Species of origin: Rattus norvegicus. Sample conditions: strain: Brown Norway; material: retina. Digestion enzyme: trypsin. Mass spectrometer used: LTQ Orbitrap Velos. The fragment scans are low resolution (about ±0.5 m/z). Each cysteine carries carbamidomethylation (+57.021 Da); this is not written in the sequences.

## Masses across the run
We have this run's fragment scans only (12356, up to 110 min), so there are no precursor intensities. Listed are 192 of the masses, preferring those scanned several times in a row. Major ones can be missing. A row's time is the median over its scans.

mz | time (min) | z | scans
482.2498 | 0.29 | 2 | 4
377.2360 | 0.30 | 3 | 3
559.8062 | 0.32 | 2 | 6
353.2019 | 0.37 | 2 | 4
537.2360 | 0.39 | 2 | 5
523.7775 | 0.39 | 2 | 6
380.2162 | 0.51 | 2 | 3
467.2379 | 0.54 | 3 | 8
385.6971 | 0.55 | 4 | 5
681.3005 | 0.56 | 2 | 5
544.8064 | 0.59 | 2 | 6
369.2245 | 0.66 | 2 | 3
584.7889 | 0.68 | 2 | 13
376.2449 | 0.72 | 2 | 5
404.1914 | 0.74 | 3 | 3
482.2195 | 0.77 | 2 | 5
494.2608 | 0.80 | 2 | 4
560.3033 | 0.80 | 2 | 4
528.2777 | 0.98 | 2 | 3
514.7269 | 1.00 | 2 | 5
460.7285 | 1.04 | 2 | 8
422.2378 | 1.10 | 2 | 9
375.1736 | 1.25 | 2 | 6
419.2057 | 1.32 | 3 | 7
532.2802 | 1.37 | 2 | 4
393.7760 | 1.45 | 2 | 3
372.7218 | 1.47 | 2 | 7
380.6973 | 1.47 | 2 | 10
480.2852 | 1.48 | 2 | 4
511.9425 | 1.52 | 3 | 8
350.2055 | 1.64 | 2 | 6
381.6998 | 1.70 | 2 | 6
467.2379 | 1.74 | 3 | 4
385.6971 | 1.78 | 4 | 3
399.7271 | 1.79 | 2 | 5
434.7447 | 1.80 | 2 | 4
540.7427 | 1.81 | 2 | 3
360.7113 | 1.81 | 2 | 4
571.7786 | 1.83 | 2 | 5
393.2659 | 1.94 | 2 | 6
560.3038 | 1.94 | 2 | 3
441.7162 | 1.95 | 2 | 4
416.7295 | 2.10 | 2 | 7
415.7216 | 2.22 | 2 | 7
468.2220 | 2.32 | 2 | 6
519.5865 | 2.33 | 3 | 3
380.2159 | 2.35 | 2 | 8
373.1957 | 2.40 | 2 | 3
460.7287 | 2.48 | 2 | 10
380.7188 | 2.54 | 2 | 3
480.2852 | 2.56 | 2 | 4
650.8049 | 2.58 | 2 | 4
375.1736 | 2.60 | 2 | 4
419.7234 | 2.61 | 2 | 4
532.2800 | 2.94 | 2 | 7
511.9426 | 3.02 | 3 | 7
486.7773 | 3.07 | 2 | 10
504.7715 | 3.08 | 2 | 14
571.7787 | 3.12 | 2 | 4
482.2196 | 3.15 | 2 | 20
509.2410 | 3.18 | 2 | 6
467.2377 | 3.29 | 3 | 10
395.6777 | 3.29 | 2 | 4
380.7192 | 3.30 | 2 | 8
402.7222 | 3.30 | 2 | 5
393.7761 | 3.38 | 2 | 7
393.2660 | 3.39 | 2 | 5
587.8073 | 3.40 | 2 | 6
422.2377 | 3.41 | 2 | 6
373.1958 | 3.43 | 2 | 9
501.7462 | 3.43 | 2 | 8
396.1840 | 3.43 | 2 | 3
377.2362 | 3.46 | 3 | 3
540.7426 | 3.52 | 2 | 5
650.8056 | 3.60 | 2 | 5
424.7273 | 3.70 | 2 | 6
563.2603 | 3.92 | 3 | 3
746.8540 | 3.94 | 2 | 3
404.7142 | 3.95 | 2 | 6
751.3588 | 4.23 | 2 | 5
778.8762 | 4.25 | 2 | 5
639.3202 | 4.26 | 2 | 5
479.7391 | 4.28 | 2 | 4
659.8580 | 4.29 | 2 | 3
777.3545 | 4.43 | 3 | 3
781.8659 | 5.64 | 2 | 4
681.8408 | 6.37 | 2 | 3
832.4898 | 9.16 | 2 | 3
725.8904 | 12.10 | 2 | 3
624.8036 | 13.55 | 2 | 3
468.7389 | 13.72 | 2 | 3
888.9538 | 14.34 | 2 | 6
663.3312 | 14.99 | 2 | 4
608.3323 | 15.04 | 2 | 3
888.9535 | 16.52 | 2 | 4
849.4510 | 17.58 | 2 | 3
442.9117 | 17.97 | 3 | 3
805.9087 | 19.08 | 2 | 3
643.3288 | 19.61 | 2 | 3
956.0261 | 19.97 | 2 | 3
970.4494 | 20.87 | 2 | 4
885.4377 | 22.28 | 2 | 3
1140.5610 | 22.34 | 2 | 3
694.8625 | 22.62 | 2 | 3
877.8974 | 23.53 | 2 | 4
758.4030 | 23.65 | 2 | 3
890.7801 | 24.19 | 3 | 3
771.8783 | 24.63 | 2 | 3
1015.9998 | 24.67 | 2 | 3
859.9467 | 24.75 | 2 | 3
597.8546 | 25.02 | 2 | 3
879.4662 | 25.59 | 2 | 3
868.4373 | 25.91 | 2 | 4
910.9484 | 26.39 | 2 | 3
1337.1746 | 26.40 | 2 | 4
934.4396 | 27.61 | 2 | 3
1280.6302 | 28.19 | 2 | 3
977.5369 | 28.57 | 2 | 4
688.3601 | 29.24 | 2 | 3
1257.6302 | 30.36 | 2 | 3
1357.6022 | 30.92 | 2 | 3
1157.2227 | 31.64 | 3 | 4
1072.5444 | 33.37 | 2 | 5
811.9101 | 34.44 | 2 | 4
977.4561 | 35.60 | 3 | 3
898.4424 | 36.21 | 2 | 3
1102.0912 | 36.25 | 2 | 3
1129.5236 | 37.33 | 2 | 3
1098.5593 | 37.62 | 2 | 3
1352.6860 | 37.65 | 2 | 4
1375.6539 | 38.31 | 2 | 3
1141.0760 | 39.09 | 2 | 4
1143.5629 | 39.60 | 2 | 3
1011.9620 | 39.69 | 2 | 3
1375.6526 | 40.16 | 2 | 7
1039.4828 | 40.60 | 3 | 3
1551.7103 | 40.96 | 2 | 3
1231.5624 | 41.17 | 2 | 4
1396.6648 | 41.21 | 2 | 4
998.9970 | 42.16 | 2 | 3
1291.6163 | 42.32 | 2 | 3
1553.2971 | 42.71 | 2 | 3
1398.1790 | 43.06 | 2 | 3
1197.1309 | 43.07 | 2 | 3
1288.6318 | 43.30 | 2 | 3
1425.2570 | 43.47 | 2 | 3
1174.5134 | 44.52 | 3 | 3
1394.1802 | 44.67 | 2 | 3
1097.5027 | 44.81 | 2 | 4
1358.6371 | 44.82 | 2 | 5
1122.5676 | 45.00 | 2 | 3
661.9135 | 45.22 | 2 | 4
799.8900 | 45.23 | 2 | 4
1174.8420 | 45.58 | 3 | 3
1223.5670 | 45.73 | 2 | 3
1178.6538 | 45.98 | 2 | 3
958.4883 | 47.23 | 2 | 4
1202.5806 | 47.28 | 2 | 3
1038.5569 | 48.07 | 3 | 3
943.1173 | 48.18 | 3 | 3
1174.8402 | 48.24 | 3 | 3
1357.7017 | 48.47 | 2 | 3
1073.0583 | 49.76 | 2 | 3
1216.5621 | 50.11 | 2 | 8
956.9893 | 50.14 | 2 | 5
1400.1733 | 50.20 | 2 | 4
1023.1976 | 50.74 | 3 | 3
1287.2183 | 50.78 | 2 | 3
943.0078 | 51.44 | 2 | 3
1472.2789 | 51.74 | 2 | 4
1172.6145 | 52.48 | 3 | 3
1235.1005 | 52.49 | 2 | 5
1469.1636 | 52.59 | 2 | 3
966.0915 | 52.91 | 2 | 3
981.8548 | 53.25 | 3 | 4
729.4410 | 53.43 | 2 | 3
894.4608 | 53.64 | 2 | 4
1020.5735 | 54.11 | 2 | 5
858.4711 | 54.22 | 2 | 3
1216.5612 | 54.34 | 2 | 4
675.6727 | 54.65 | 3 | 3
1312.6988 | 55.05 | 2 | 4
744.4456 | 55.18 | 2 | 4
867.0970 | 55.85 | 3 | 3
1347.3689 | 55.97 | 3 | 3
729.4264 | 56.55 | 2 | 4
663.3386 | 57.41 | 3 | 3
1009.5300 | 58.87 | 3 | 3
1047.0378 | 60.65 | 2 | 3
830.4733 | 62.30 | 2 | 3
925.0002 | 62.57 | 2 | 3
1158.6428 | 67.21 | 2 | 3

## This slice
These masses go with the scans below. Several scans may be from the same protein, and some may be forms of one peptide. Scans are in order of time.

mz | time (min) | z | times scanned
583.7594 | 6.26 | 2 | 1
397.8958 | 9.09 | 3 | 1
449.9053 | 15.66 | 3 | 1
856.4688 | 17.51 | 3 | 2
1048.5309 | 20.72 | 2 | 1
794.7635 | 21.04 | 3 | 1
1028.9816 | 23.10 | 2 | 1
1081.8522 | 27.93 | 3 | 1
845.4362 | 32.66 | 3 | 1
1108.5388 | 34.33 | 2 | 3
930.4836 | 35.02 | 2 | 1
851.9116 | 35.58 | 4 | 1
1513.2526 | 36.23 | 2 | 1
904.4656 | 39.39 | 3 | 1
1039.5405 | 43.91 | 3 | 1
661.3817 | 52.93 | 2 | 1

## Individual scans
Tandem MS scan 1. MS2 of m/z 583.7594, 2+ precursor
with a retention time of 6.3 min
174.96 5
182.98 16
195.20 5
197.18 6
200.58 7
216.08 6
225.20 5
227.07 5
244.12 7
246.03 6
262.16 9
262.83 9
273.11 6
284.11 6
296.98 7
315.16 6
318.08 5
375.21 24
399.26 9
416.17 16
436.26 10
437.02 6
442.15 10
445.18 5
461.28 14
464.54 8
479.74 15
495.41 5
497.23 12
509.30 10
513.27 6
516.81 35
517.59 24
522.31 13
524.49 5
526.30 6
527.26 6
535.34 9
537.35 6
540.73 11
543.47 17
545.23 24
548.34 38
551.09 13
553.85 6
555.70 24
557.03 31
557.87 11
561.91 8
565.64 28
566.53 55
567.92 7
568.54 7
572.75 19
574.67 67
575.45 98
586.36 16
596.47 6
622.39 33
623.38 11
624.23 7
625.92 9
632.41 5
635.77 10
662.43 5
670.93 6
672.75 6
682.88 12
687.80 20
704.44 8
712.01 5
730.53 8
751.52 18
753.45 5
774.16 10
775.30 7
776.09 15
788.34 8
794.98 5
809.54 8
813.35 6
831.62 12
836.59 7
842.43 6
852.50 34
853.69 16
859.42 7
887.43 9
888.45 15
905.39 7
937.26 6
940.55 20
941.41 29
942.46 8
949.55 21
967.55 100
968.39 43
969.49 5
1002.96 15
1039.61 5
Assigned peaks:
- y2-H2O, 244.12
- y2, 262.16
- b3, 315.16
- y3, 375.21
- b4-NH3, 399.26
- b4, 416.17
- b5-H2O, 527.26
- y4, 535.34
- b5, 545.23
- y9++, 548.34
- parent-H2O++, 574.67
- y5, 622.39
- y5 isotope, 623.38
- b6, 632.41
- y6, 751.52
- y7, 852.50
- y7 isotope, 853.69
- b8-H2O, 887.43
- b8-NH3, 888.45
- b8, 905.39
- y8, 967.55
- y8 isotope, 968.39
Proposed peptide: AQDTESCLSR, very high, 99%
From: Isoform 2 of C-terminal-binding protein 2 (Ctbp2, Q9EQH5-2)

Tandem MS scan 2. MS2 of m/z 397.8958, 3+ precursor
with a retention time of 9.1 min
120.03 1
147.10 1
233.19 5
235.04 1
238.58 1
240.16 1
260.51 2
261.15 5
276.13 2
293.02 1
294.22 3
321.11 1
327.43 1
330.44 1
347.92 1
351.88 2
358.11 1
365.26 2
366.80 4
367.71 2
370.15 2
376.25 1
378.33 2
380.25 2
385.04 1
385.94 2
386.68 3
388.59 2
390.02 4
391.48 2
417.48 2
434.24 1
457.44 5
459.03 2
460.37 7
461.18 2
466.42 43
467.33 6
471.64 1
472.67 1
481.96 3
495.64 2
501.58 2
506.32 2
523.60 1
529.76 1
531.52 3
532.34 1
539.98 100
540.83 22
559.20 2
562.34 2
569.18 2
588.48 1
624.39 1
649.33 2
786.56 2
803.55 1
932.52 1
Assigned peaks:
- a2, 233.19
- b2, 261.15
- y2, 276.13
- b7++, 366.80
- y9-H2O++, 457.44
- y4, 460.37
- y4 isotope, 461.18
- y9++, 466.42
- y10++, 539.98
Proposed peptide: IFKSQGAALEK, very high, 99%
From: Malate dehydrogenase, cytoplasmic (Mdh1, O88989)

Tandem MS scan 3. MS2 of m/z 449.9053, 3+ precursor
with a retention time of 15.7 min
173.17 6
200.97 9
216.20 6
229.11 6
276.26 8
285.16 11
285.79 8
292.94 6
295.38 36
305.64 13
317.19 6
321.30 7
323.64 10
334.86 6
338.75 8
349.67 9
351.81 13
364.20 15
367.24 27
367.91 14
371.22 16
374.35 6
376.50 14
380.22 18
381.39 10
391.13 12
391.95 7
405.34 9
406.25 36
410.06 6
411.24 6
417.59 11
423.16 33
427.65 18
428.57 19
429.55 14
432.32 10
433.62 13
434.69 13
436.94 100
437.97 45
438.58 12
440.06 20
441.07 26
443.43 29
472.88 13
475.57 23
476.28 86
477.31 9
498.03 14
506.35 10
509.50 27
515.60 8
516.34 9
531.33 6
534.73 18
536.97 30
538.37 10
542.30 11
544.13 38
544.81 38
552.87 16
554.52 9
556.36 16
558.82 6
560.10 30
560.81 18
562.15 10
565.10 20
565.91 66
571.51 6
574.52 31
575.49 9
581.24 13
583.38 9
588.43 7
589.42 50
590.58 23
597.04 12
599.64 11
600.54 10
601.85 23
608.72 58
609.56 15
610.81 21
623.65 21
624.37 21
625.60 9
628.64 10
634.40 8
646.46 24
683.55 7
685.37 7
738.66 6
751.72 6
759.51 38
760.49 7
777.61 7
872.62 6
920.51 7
Assigned peaks:
- y2, 276.26
- y5++, 295.38
- b3, 317.19
- y6++, 351.81
- b7++, 380.22
- y3, 405.34
- b8++, 436.94
- y4, 476.28
- y4 isotope, 477.31
- y9++, 516.34
- b10++, 536.97
- y5, 589.42
- y5 isotope, 590.58
- b6, 646.46
- b7, 759.51
- b7 isotope, 760.49
- b8, 872.62
Proposed peptide: TSKAEELLAEEK, moderate, 80%; or EEALMKGDVISR, very low, 15%
The evidence is split between these peptides.
From: Dynamin-1-like protein (Dnm1l, O35303), if the peptide is right

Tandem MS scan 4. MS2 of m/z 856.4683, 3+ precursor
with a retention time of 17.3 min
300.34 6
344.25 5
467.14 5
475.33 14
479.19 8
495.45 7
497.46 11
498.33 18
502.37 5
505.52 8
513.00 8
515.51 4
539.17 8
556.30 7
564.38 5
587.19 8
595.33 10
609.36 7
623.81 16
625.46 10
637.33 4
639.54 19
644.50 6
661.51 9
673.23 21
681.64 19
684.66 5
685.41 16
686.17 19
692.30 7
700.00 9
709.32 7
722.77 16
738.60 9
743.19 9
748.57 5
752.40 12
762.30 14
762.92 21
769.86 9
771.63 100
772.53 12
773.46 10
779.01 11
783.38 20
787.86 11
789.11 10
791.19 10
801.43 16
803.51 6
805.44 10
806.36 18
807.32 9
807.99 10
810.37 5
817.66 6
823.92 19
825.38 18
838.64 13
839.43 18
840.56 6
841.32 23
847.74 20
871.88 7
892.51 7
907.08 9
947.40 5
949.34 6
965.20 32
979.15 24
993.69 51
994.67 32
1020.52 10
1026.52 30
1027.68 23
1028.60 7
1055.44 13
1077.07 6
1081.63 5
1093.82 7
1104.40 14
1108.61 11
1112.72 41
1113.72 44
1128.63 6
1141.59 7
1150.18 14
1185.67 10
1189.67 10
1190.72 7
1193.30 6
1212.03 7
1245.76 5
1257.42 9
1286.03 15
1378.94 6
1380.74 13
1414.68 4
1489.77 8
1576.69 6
Assigned peaks:
- b4, 344.25
- y10++, 497.46
- y12++, 595.33
- y6 or b15++, 639.54
- b8 or y14-NH3++, 686.17
- y7 or b17++, 738.60
- y16++, 771.63
- b18-H2O++, 779.01
- b18++, 787.86
- b27+++, 807.99
- y8, 825.38
- b10-NH3, 841.32
- b20++, 871.88
- b22++, 965.20
- y10, 993.69
- y10 isotope, 994.67
- y22++, 1020.52
- b12, 1026.52
- b12 isotope, 1027.68
- y24++, 1112.72
- y12, 1189.67
- y12 isotope, 1190.72
Proposed peptide: GKGTPSTGTAPAPGPTPVPASVPRPAAK, high, 90%
From: Beta-crystallin B1 (Crybb1, P02523)

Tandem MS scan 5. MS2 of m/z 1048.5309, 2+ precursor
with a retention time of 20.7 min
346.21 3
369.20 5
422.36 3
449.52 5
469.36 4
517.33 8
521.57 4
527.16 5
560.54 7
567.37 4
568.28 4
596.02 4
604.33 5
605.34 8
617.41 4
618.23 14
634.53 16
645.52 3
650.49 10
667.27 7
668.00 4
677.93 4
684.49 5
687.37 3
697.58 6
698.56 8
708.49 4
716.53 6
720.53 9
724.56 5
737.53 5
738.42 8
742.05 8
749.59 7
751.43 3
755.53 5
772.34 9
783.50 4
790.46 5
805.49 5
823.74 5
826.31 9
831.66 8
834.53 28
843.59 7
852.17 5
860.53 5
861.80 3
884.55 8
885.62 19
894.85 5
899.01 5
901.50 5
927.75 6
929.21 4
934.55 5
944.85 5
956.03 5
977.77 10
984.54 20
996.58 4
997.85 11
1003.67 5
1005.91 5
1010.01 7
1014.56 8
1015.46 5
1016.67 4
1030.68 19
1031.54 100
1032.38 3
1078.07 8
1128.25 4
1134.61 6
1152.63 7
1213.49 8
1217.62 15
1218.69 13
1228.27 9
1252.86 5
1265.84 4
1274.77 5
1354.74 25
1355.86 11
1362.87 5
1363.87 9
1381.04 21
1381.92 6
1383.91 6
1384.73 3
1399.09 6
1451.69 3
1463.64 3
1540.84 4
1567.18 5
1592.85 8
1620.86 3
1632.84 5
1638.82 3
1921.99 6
Assigned peaks:
- y6, 617.41
- y7-H2O, 698.56
- y7, 716.53
- b7-H2O, 724.56
- y13++, 742.05
- y8, 831.66
- y15++, 834.53
- b10-H2O, 1134.61
- b10, 1152.63
- y11, 1217.62
- y11 isotope, 1218.69
- b11, 1265.84
- y12, 1354.74
- y12 isotope, 1355.86
- b12-H2O, 1362.87
- b12-NH3, 1363.87
- b15-NH3, 1620.86
- b18, 1921.99
Proposed peptide: EVAEQGKHCILDVSANAVR, very high, 99%
From: Disks large homolog 4 (Dlg4, P31016)

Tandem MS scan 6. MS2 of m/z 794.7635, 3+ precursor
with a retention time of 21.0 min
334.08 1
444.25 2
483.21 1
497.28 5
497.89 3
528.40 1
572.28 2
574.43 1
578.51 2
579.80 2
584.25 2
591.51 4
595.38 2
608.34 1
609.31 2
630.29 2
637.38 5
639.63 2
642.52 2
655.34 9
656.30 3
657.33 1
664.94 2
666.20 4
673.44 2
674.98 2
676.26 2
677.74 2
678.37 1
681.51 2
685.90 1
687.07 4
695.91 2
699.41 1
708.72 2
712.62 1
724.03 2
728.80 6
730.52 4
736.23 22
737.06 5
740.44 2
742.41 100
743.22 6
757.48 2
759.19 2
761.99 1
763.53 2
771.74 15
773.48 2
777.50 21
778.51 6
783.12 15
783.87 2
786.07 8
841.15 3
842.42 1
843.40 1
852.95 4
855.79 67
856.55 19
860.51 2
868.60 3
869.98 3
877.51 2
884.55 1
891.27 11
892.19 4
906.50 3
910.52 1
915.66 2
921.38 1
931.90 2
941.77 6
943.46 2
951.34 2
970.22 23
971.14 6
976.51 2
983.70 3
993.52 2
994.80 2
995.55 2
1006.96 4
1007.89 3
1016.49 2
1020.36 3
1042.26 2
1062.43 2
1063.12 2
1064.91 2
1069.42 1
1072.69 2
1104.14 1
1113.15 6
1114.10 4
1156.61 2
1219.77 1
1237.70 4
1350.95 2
Assigned peaks:
- b5, 444.25
- y12++, 595.38
- b8-H2O, 655.34
- b8-H2O isotope, 656.30
- b8, 673.44
- y24-H2O+++, 736.23
- y24+++, 742.41
- y16++, 771.74
- y18++, 855.79
- y19++, 891.27
- y20++, 941.77
- y21++, 970.22
Proposed peptide: GTPSTGTAPAPGPTPVPASVPRPAAK, high, 90%
From: Beta-crystallin B1 (Crybb1, P02523)

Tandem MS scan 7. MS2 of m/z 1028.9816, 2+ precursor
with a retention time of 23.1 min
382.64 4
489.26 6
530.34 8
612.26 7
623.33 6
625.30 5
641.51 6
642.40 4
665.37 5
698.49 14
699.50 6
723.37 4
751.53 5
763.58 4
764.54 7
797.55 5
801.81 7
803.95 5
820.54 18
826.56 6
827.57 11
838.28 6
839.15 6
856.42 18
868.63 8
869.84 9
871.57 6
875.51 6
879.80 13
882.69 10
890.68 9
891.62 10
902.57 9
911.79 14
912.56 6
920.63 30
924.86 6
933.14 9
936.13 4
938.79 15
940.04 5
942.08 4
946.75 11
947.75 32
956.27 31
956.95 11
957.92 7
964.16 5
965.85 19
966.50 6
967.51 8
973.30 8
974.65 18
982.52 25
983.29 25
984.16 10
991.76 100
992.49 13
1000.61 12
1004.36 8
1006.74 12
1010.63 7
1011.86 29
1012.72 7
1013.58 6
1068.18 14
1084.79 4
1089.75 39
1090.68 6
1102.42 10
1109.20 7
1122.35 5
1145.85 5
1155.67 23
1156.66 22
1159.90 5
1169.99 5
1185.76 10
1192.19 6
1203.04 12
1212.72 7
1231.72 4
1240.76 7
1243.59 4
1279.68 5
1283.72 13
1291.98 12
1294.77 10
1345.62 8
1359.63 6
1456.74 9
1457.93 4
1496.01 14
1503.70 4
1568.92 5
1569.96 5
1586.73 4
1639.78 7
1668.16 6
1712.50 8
Assigned peaks:
- y6, 489.26
- b6, 698.49
- b16++, 820.54
- b7, 826.56
- y10-H2O, 827.57
- y11, 902.57
- b18++, 920.63
- b19++, 956.27
- b20++, 991.76
- y13, 1102.42
- b10, 1155.67
- b11, 1212.72
- y14, 1231.72
- b12, 1283.72
- y15, 1359.63
- b15, 1568.92
- b15 isotope, 1569.96
- b16, 1639.78
Proposed peptide: RLQNGEQEEAGAGDLAAEAAG, very high, 99%
From: Guanylyl cyclase-activating protein 1 (Guca1a, A6JIK4)

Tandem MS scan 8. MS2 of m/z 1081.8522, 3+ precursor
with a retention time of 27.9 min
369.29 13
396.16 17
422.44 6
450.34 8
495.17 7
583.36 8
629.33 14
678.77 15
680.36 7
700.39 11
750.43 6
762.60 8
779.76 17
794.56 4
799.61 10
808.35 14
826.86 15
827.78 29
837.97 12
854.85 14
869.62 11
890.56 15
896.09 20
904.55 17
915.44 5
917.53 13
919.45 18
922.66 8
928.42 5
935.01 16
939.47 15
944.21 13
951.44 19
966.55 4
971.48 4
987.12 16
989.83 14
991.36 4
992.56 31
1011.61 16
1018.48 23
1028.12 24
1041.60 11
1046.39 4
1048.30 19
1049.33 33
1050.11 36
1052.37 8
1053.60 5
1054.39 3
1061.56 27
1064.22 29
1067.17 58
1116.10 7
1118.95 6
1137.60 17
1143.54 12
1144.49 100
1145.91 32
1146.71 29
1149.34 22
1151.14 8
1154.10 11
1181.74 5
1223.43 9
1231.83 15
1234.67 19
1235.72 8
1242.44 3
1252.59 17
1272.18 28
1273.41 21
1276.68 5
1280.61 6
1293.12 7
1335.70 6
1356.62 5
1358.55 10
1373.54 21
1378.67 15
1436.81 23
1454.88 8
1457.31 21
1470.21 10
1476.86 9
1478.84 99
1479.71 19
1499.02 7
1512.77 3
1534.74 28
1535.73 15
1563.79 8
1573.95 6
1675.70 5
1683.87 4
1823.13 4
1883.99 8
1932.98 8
Assigned peaks: nothing assigned
Proposed peptide: unassigned

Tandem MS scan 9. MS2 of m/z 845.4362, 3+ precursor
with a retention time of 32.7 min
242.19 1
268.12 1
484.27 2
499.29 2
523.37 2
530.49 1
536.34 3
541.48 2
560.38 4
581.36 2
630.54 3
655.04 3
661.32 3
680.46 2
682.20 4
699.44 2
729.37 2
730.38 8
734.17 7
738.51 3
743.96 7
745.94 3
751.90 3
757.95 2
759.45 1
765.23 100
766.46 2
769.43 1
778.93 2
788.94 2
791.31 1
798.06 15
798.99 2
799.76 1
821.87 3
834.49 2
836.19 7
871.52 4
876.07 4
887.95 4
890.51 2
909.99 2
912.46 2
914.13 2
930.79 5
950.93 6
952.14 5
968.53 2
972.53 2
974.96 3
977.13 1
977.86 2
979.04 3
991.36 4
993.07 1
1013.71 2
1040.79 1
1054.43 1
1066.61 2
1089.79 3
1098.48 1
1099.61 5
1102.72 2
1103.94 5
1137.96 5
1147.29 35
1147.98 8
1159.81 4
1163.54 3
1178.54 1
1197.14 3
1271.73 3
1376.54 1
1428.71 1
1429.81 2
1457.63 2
Assigned peaks: nothing assigned
Proposed peptide: no reliable match

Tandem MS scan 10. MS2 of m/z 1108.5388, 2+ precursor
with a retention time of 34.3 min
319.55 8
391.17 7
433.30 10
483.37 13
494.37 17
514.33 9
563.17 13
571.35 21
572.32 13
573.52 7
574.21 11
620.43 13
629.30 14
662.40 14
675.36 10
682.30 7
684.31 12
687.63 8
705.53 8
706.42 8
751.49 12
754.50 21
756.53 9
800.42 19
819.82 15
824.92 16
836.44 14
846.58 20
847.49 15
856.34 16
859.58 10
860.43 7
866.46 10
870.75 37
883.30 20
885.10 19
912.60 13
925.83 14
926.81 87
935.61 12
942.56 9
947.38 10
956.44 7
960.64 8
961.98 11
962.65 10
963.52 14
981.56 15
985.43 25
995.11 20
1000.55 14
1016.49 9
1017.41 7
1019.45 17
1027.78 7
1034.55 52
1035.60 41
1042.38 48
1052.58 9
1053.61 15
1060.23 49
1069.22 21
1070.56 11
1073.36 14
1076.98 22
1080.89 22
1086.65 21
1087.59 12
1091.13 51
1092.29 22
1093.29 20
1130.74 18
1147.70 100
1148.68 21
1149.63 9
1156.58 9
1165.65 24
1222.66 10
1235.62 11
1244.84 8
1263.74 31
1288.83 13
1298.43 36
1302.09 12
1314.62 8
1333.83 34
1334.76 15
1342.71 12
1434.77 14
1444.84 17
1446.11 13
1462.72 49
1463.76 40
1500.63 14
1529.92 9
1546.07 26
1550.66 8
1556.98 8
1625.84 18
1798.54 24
Assigned peaks:
- y5, 514.33
- a5, 563.17
- y6, 571.35
- b5-NH3, 574.21
- y7-NH3, 682.30
- b6, 754.50
- y8, 846.58
- b7-NH3, 866.46
- y16++, 870.75
- b7, 883.30
- y9, 947.38
- y18++ or y10-H2O, 1016.49
- y10, 1034.55
- y10 isotope, 1035.60
- b9, 1069.22
- y11, 1147.70
- y11 isotope, 1148.68
- y12-H2O, 1244.84
- y13, 1333.83
- y13 isotope, 1334.76
- y14, 1462.72
- y14 isotope, 1463.76
- b13-NH3, 1500.63
- y15, 1625.84
Proposed peptide: LAYENYEADLSTFQGPGGKR, very high, 99%
From: Isoform 2 of C-terminal-binding protein 2 (Ctbp2, Q9EQH5-2)

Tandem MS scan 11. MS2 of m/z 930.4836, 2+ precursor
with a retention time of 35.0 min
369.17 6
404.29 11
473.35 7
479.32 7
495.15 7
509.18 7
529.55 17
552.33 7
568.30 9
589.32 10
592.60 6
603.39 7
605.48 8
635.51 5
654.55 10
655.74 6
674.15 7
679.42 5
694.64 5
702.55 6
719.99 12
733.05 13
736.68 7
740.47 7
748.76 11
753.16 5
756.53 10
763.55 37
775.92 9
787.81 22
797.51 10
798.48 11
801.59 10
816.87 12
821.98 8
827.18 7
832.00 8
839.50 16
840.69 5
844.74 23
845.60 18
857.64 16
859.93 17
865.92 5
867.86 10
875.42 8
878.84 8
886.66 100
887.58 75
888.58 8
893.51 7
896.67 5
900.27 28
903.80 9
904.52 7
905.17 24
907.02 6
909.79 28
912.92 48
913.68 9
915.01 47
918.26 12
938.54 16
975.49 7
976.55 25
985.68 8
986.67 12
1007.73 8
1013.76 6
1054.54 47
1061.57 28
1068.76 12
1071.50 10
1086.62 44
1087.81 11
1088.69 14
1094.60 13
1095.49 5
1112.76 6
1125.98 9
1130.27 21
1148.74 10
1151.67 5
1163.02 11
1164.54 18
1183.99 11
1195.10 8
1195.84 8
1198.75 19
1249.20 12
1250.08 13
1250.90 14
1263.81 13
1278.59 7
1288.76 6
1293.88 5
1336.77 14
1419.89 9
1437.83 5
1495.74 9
Assigned peaks:
- y4, 529.55
- b7-H2O, 756.53
- y14++, 844.74
- b8, 875.42
- y7, 886.66
- y8, 985.68
- y9-H2O, 1068.76
- b10, 1071.50
- y9, 1086.62
- y9 isotope, 1087.81
- y11, 1336.77
- y12-H2O, 1419.89
- y12, 1437.83
Proposed peptide: TAYSTSYTVPMELLKR, very high, 99%
From: Isoform 2 of C-terminal-binding protein 2 (Ctbp2, Q9EQH5-2) (or a close relative)

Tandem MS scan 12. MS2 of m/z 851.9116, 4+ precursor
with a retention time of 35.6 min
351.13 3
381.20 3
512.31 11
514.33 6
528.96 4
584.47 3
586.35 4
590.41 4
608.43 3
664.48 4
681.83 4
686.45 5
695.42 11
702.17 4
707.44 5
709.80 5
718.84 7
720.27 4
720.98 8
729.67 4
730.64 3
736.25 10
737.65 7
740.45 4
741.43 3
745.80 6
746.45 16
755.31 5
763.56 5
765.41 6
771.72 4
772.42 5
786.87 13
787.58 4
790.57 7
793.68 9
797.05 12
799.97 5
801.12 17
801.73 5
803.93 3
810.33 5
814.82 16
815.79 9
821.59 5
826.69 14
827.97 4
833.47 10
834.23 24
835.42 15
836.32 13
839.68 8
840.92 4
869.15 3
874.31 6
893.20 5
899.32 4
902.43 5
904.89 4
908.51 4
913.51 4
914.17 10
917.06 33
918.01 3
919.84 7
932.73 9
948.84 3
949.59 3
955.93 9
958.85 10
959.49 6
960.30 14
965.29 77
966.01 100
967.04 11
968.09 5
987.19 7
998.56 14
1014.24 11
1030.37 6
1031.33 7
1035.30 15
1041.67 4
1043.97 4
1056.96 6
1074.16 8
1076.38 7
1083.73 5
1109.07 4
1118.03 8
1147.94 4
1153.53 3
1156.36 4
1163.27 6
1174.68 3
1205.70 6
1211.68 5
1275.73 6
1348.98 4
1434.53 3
Assigned peaks:
- b5, 512.31
- y6, 686.45
- b15++, 786.87
- y15++, 917.06
- b9, 960.30
- y25+++, 965.29
- y16++, 966.01
- y26+++, 998.56
- y18++, 1074.16
- y20++, 1174.68
Proposed peptide: LGIEVPTYSPNSSQVYNDICERPVDSTHAR, very high, 99%
From: Isoform 2 of C-terminal-binding protein 2 (Ctbp2, Q9EQH5-2)

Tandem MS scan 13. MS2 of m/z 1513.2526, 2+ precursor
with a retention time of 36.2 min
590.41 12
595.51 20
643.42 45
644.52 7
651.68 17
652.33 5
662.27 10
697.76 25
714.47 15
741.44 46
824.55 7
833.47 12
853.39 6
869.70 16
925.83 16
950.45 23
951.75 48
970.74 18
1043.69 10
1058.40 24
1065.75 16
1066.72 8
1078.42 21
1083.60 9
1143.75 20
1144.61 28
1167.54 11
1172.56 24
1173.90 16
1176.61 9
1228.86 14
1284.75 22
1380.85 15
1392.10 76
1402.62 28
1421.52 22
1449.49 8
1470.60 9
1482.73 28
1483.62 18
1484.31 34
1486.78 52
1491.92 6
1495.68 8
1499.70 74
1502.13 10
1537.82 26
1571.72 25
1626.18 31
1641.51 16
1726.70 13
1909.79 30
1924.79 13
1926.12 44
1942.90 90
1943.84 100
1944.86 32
Assigned peaks:
- y6, 643.42
- y6 isotope, 644.52
- y7, 714.47
- y15-H2O++, 741.44
- y9-NH3, 853.39
- b9-H2O, 950.45
- y11, 1058.40
- b10, 1083.60
- y12, 1172.56
- y14, 1402.62
- y29++, 1449.49
- y15-NH3, 1482.73
- y15-NH3 isotope, 1483.62
- y15, 1499.70
- y20, 1942.90
- y20 isotope, 1943.84
Proposed peptide: QVAPTCLVVDPSSTAPTENSTGVAPGSLNR, high, 90%
From: Isoform 2 of C-terminal-binding protein 2 (Ctbp2, Q9EQH5-2)

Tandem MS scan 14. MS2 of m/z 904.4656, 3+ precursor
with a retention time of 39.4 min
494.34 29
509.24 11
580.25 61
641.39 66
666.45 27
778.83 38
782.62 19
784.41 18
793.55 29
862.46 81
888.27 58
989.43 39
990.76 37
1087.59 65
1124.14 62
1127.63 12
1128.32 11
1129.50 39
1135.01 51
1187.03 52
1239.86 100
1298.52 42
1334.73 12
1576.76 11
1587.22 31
Assigned peaks:
- y9++, 494.34
- b6, 666.45
- y15++, 888.27
- b17++, 990.76
- y18++, 1087.59
- y22++, 1298.52
Proposed peptide: DASTYKRDTCFTMFIAALFIIAR, high, 90%
From: Alcohol sulfotransferase-like (LOC100360574, Q6TXG3)

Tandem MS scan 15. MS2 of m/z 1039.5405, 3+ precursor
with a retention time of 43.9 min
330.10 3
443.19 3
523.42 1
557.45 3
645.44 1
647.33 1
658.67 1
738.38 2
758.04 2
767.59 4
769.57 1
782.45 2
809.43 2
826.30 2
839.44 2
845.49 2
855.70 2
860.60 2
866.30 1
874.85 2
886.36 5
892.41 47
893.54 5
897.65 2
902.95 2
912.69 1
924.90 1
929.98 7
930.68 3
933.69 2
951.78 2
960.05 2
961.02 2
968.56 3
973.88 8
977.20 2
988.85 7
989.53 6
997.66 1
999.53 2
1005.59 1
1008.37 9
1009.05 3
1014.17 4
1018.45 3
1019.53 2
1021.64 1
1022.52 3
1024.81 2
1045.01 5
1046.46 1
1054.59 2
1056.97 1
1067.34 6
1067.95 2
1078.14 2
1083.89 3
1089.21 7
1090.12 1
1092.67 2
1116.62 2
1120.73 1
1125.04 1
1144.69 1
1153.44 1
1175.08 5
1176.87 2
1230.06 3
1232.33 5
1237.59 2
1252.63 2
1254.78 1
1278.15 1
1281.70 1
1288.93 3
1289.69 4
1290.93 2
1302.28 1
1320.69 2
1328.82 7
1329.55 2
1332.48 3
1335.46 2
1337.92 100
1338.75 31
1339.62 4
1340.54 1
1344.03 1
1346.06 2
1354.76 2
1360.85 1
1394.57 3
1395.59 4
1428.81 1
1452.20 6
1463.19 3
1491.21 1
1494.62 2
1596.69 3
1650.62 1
Assigned peaks:
- b3, 330.10
- b4, 443.19
- y5, 557.45
- y26+++, 892.41
- b18++, 930.68
- y18++, 960.05
- y19++, 988.85
- y20++, 1045.01
- y24++, 1232.33
- y26++, 1337.92
- y27++, 1394.57
Proposed peptide: SELLPNDTASLGTTALQFHPAGPLQTPSPR, high, 90%
From: Isoform 2 of C-terminal-binding protein 2 (Ctbp2, Q9EQH5-2) (or a close relative)

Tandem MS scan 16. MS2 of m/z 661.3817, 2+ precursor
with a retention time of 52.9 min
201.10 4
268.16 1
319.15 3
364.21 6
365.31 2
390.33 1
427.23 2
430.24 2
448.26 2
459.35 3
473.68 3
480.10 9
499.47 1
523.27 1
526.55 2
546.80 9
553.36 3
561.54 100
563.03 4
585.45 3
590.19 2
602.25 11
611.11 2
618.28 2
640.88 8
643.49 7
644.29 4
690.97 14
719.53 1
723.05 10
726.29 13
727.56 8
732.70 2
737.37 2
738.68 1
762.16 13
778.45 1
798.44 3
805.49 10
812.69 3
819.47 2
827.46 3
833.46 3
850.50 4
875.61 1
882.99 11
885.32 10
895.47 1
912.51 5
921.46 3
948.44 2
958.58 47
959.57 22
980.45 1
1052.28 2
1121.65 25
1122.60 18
Assigned peaks:
- b2, 201.10
- b3, 364.21
- b3 isotope, 365.31
- y8++, 480.10
- y9++, 561.54
- y5, 585.45
- b5, 590.19
- b6, 737.37
- b7-NH3, 833.46
- b7, 850.50
- b8, 921.46
- y8, 958.58
- y8 isotope, 959.57
- y9, 1121.65
- y9 isotope, 1122.60
Proposed peptide: TVYPEFLALLR, very high, 99%
From: Isoform 2 of C-terminal-binding protein 2 (Ctbp2, Q9EQH5-2)

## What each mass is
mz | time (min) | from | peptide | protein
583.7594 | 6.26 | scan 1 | AQDTESCLSR | Ctbp2
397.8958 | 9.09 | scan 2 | IFKSQGAALEK | Mdh1
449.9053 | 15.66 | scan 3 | TSKAEELLAEEK (uncertain) | Dnm1l, if the peptide is right
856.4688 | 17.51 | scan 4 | GKGTPSTGTAPAPGPTPVPASVPRPAAK | Crybb1
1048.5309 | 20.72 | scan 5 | EVAEQGKHCILDVSANAVR | Dlg4
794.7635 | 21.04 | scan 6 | GTPSTGTAPAPGPTPVPASVPRPAAK | Crybb1
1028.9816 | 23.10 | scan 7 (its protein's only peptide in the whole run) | RLQNGEQEEAGAGDLAAEAAG | Guca1a (rests on one peptide)
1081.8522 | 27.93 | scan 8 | unlabelled | -
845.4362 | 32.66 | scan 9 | unlabelled | -
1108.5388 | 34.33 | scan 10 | LAYENYEADLSTFQGPGGKR | Ctbp2
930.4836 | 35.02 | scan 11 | TAYSTSYTVPMELLKR | Ctbp2 (or a close relative)
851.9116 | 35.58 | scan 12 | LGIEVPTYSPNSSQVYNDICERPVDSTHAR | Ctbp2
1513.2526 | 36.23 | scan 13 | QVAPTCLVVDPSSTAPTENSTGVAPGSLNR | Ctbp2
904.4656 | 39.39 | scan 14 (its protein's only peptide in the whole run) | DASTYKRDTCFTMFIAALFIIAR | Alcohol sulfotransferase-like (Q6TXG3) (rests on one peptide)
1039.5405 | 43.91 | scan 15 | SELLPNDTASLGTTALQFHPAGPLQTPSPR | Ctbp2 (or a close relative)
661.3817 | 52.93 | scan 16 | TVYPEFLALLR | Ctbp2

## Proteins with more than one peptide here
- Scans 1, 10, 11, 12, 13, 15 and 16: 7 peptides of Isoform 2 of C-terminal-binding protein 2 (Ctbp2, Q9EQH5-2). These scans cover residues 55-64, 190-249, 262-292, 370-399 and 480-495 of its 988 residues. 2 of the peptides could also come from a close relative.
- Scans 4 and 6: 2 peptides of Beta-crystallin B1 (Crybb1, P02523). These scans cover residues 21-48 of its 250 residues.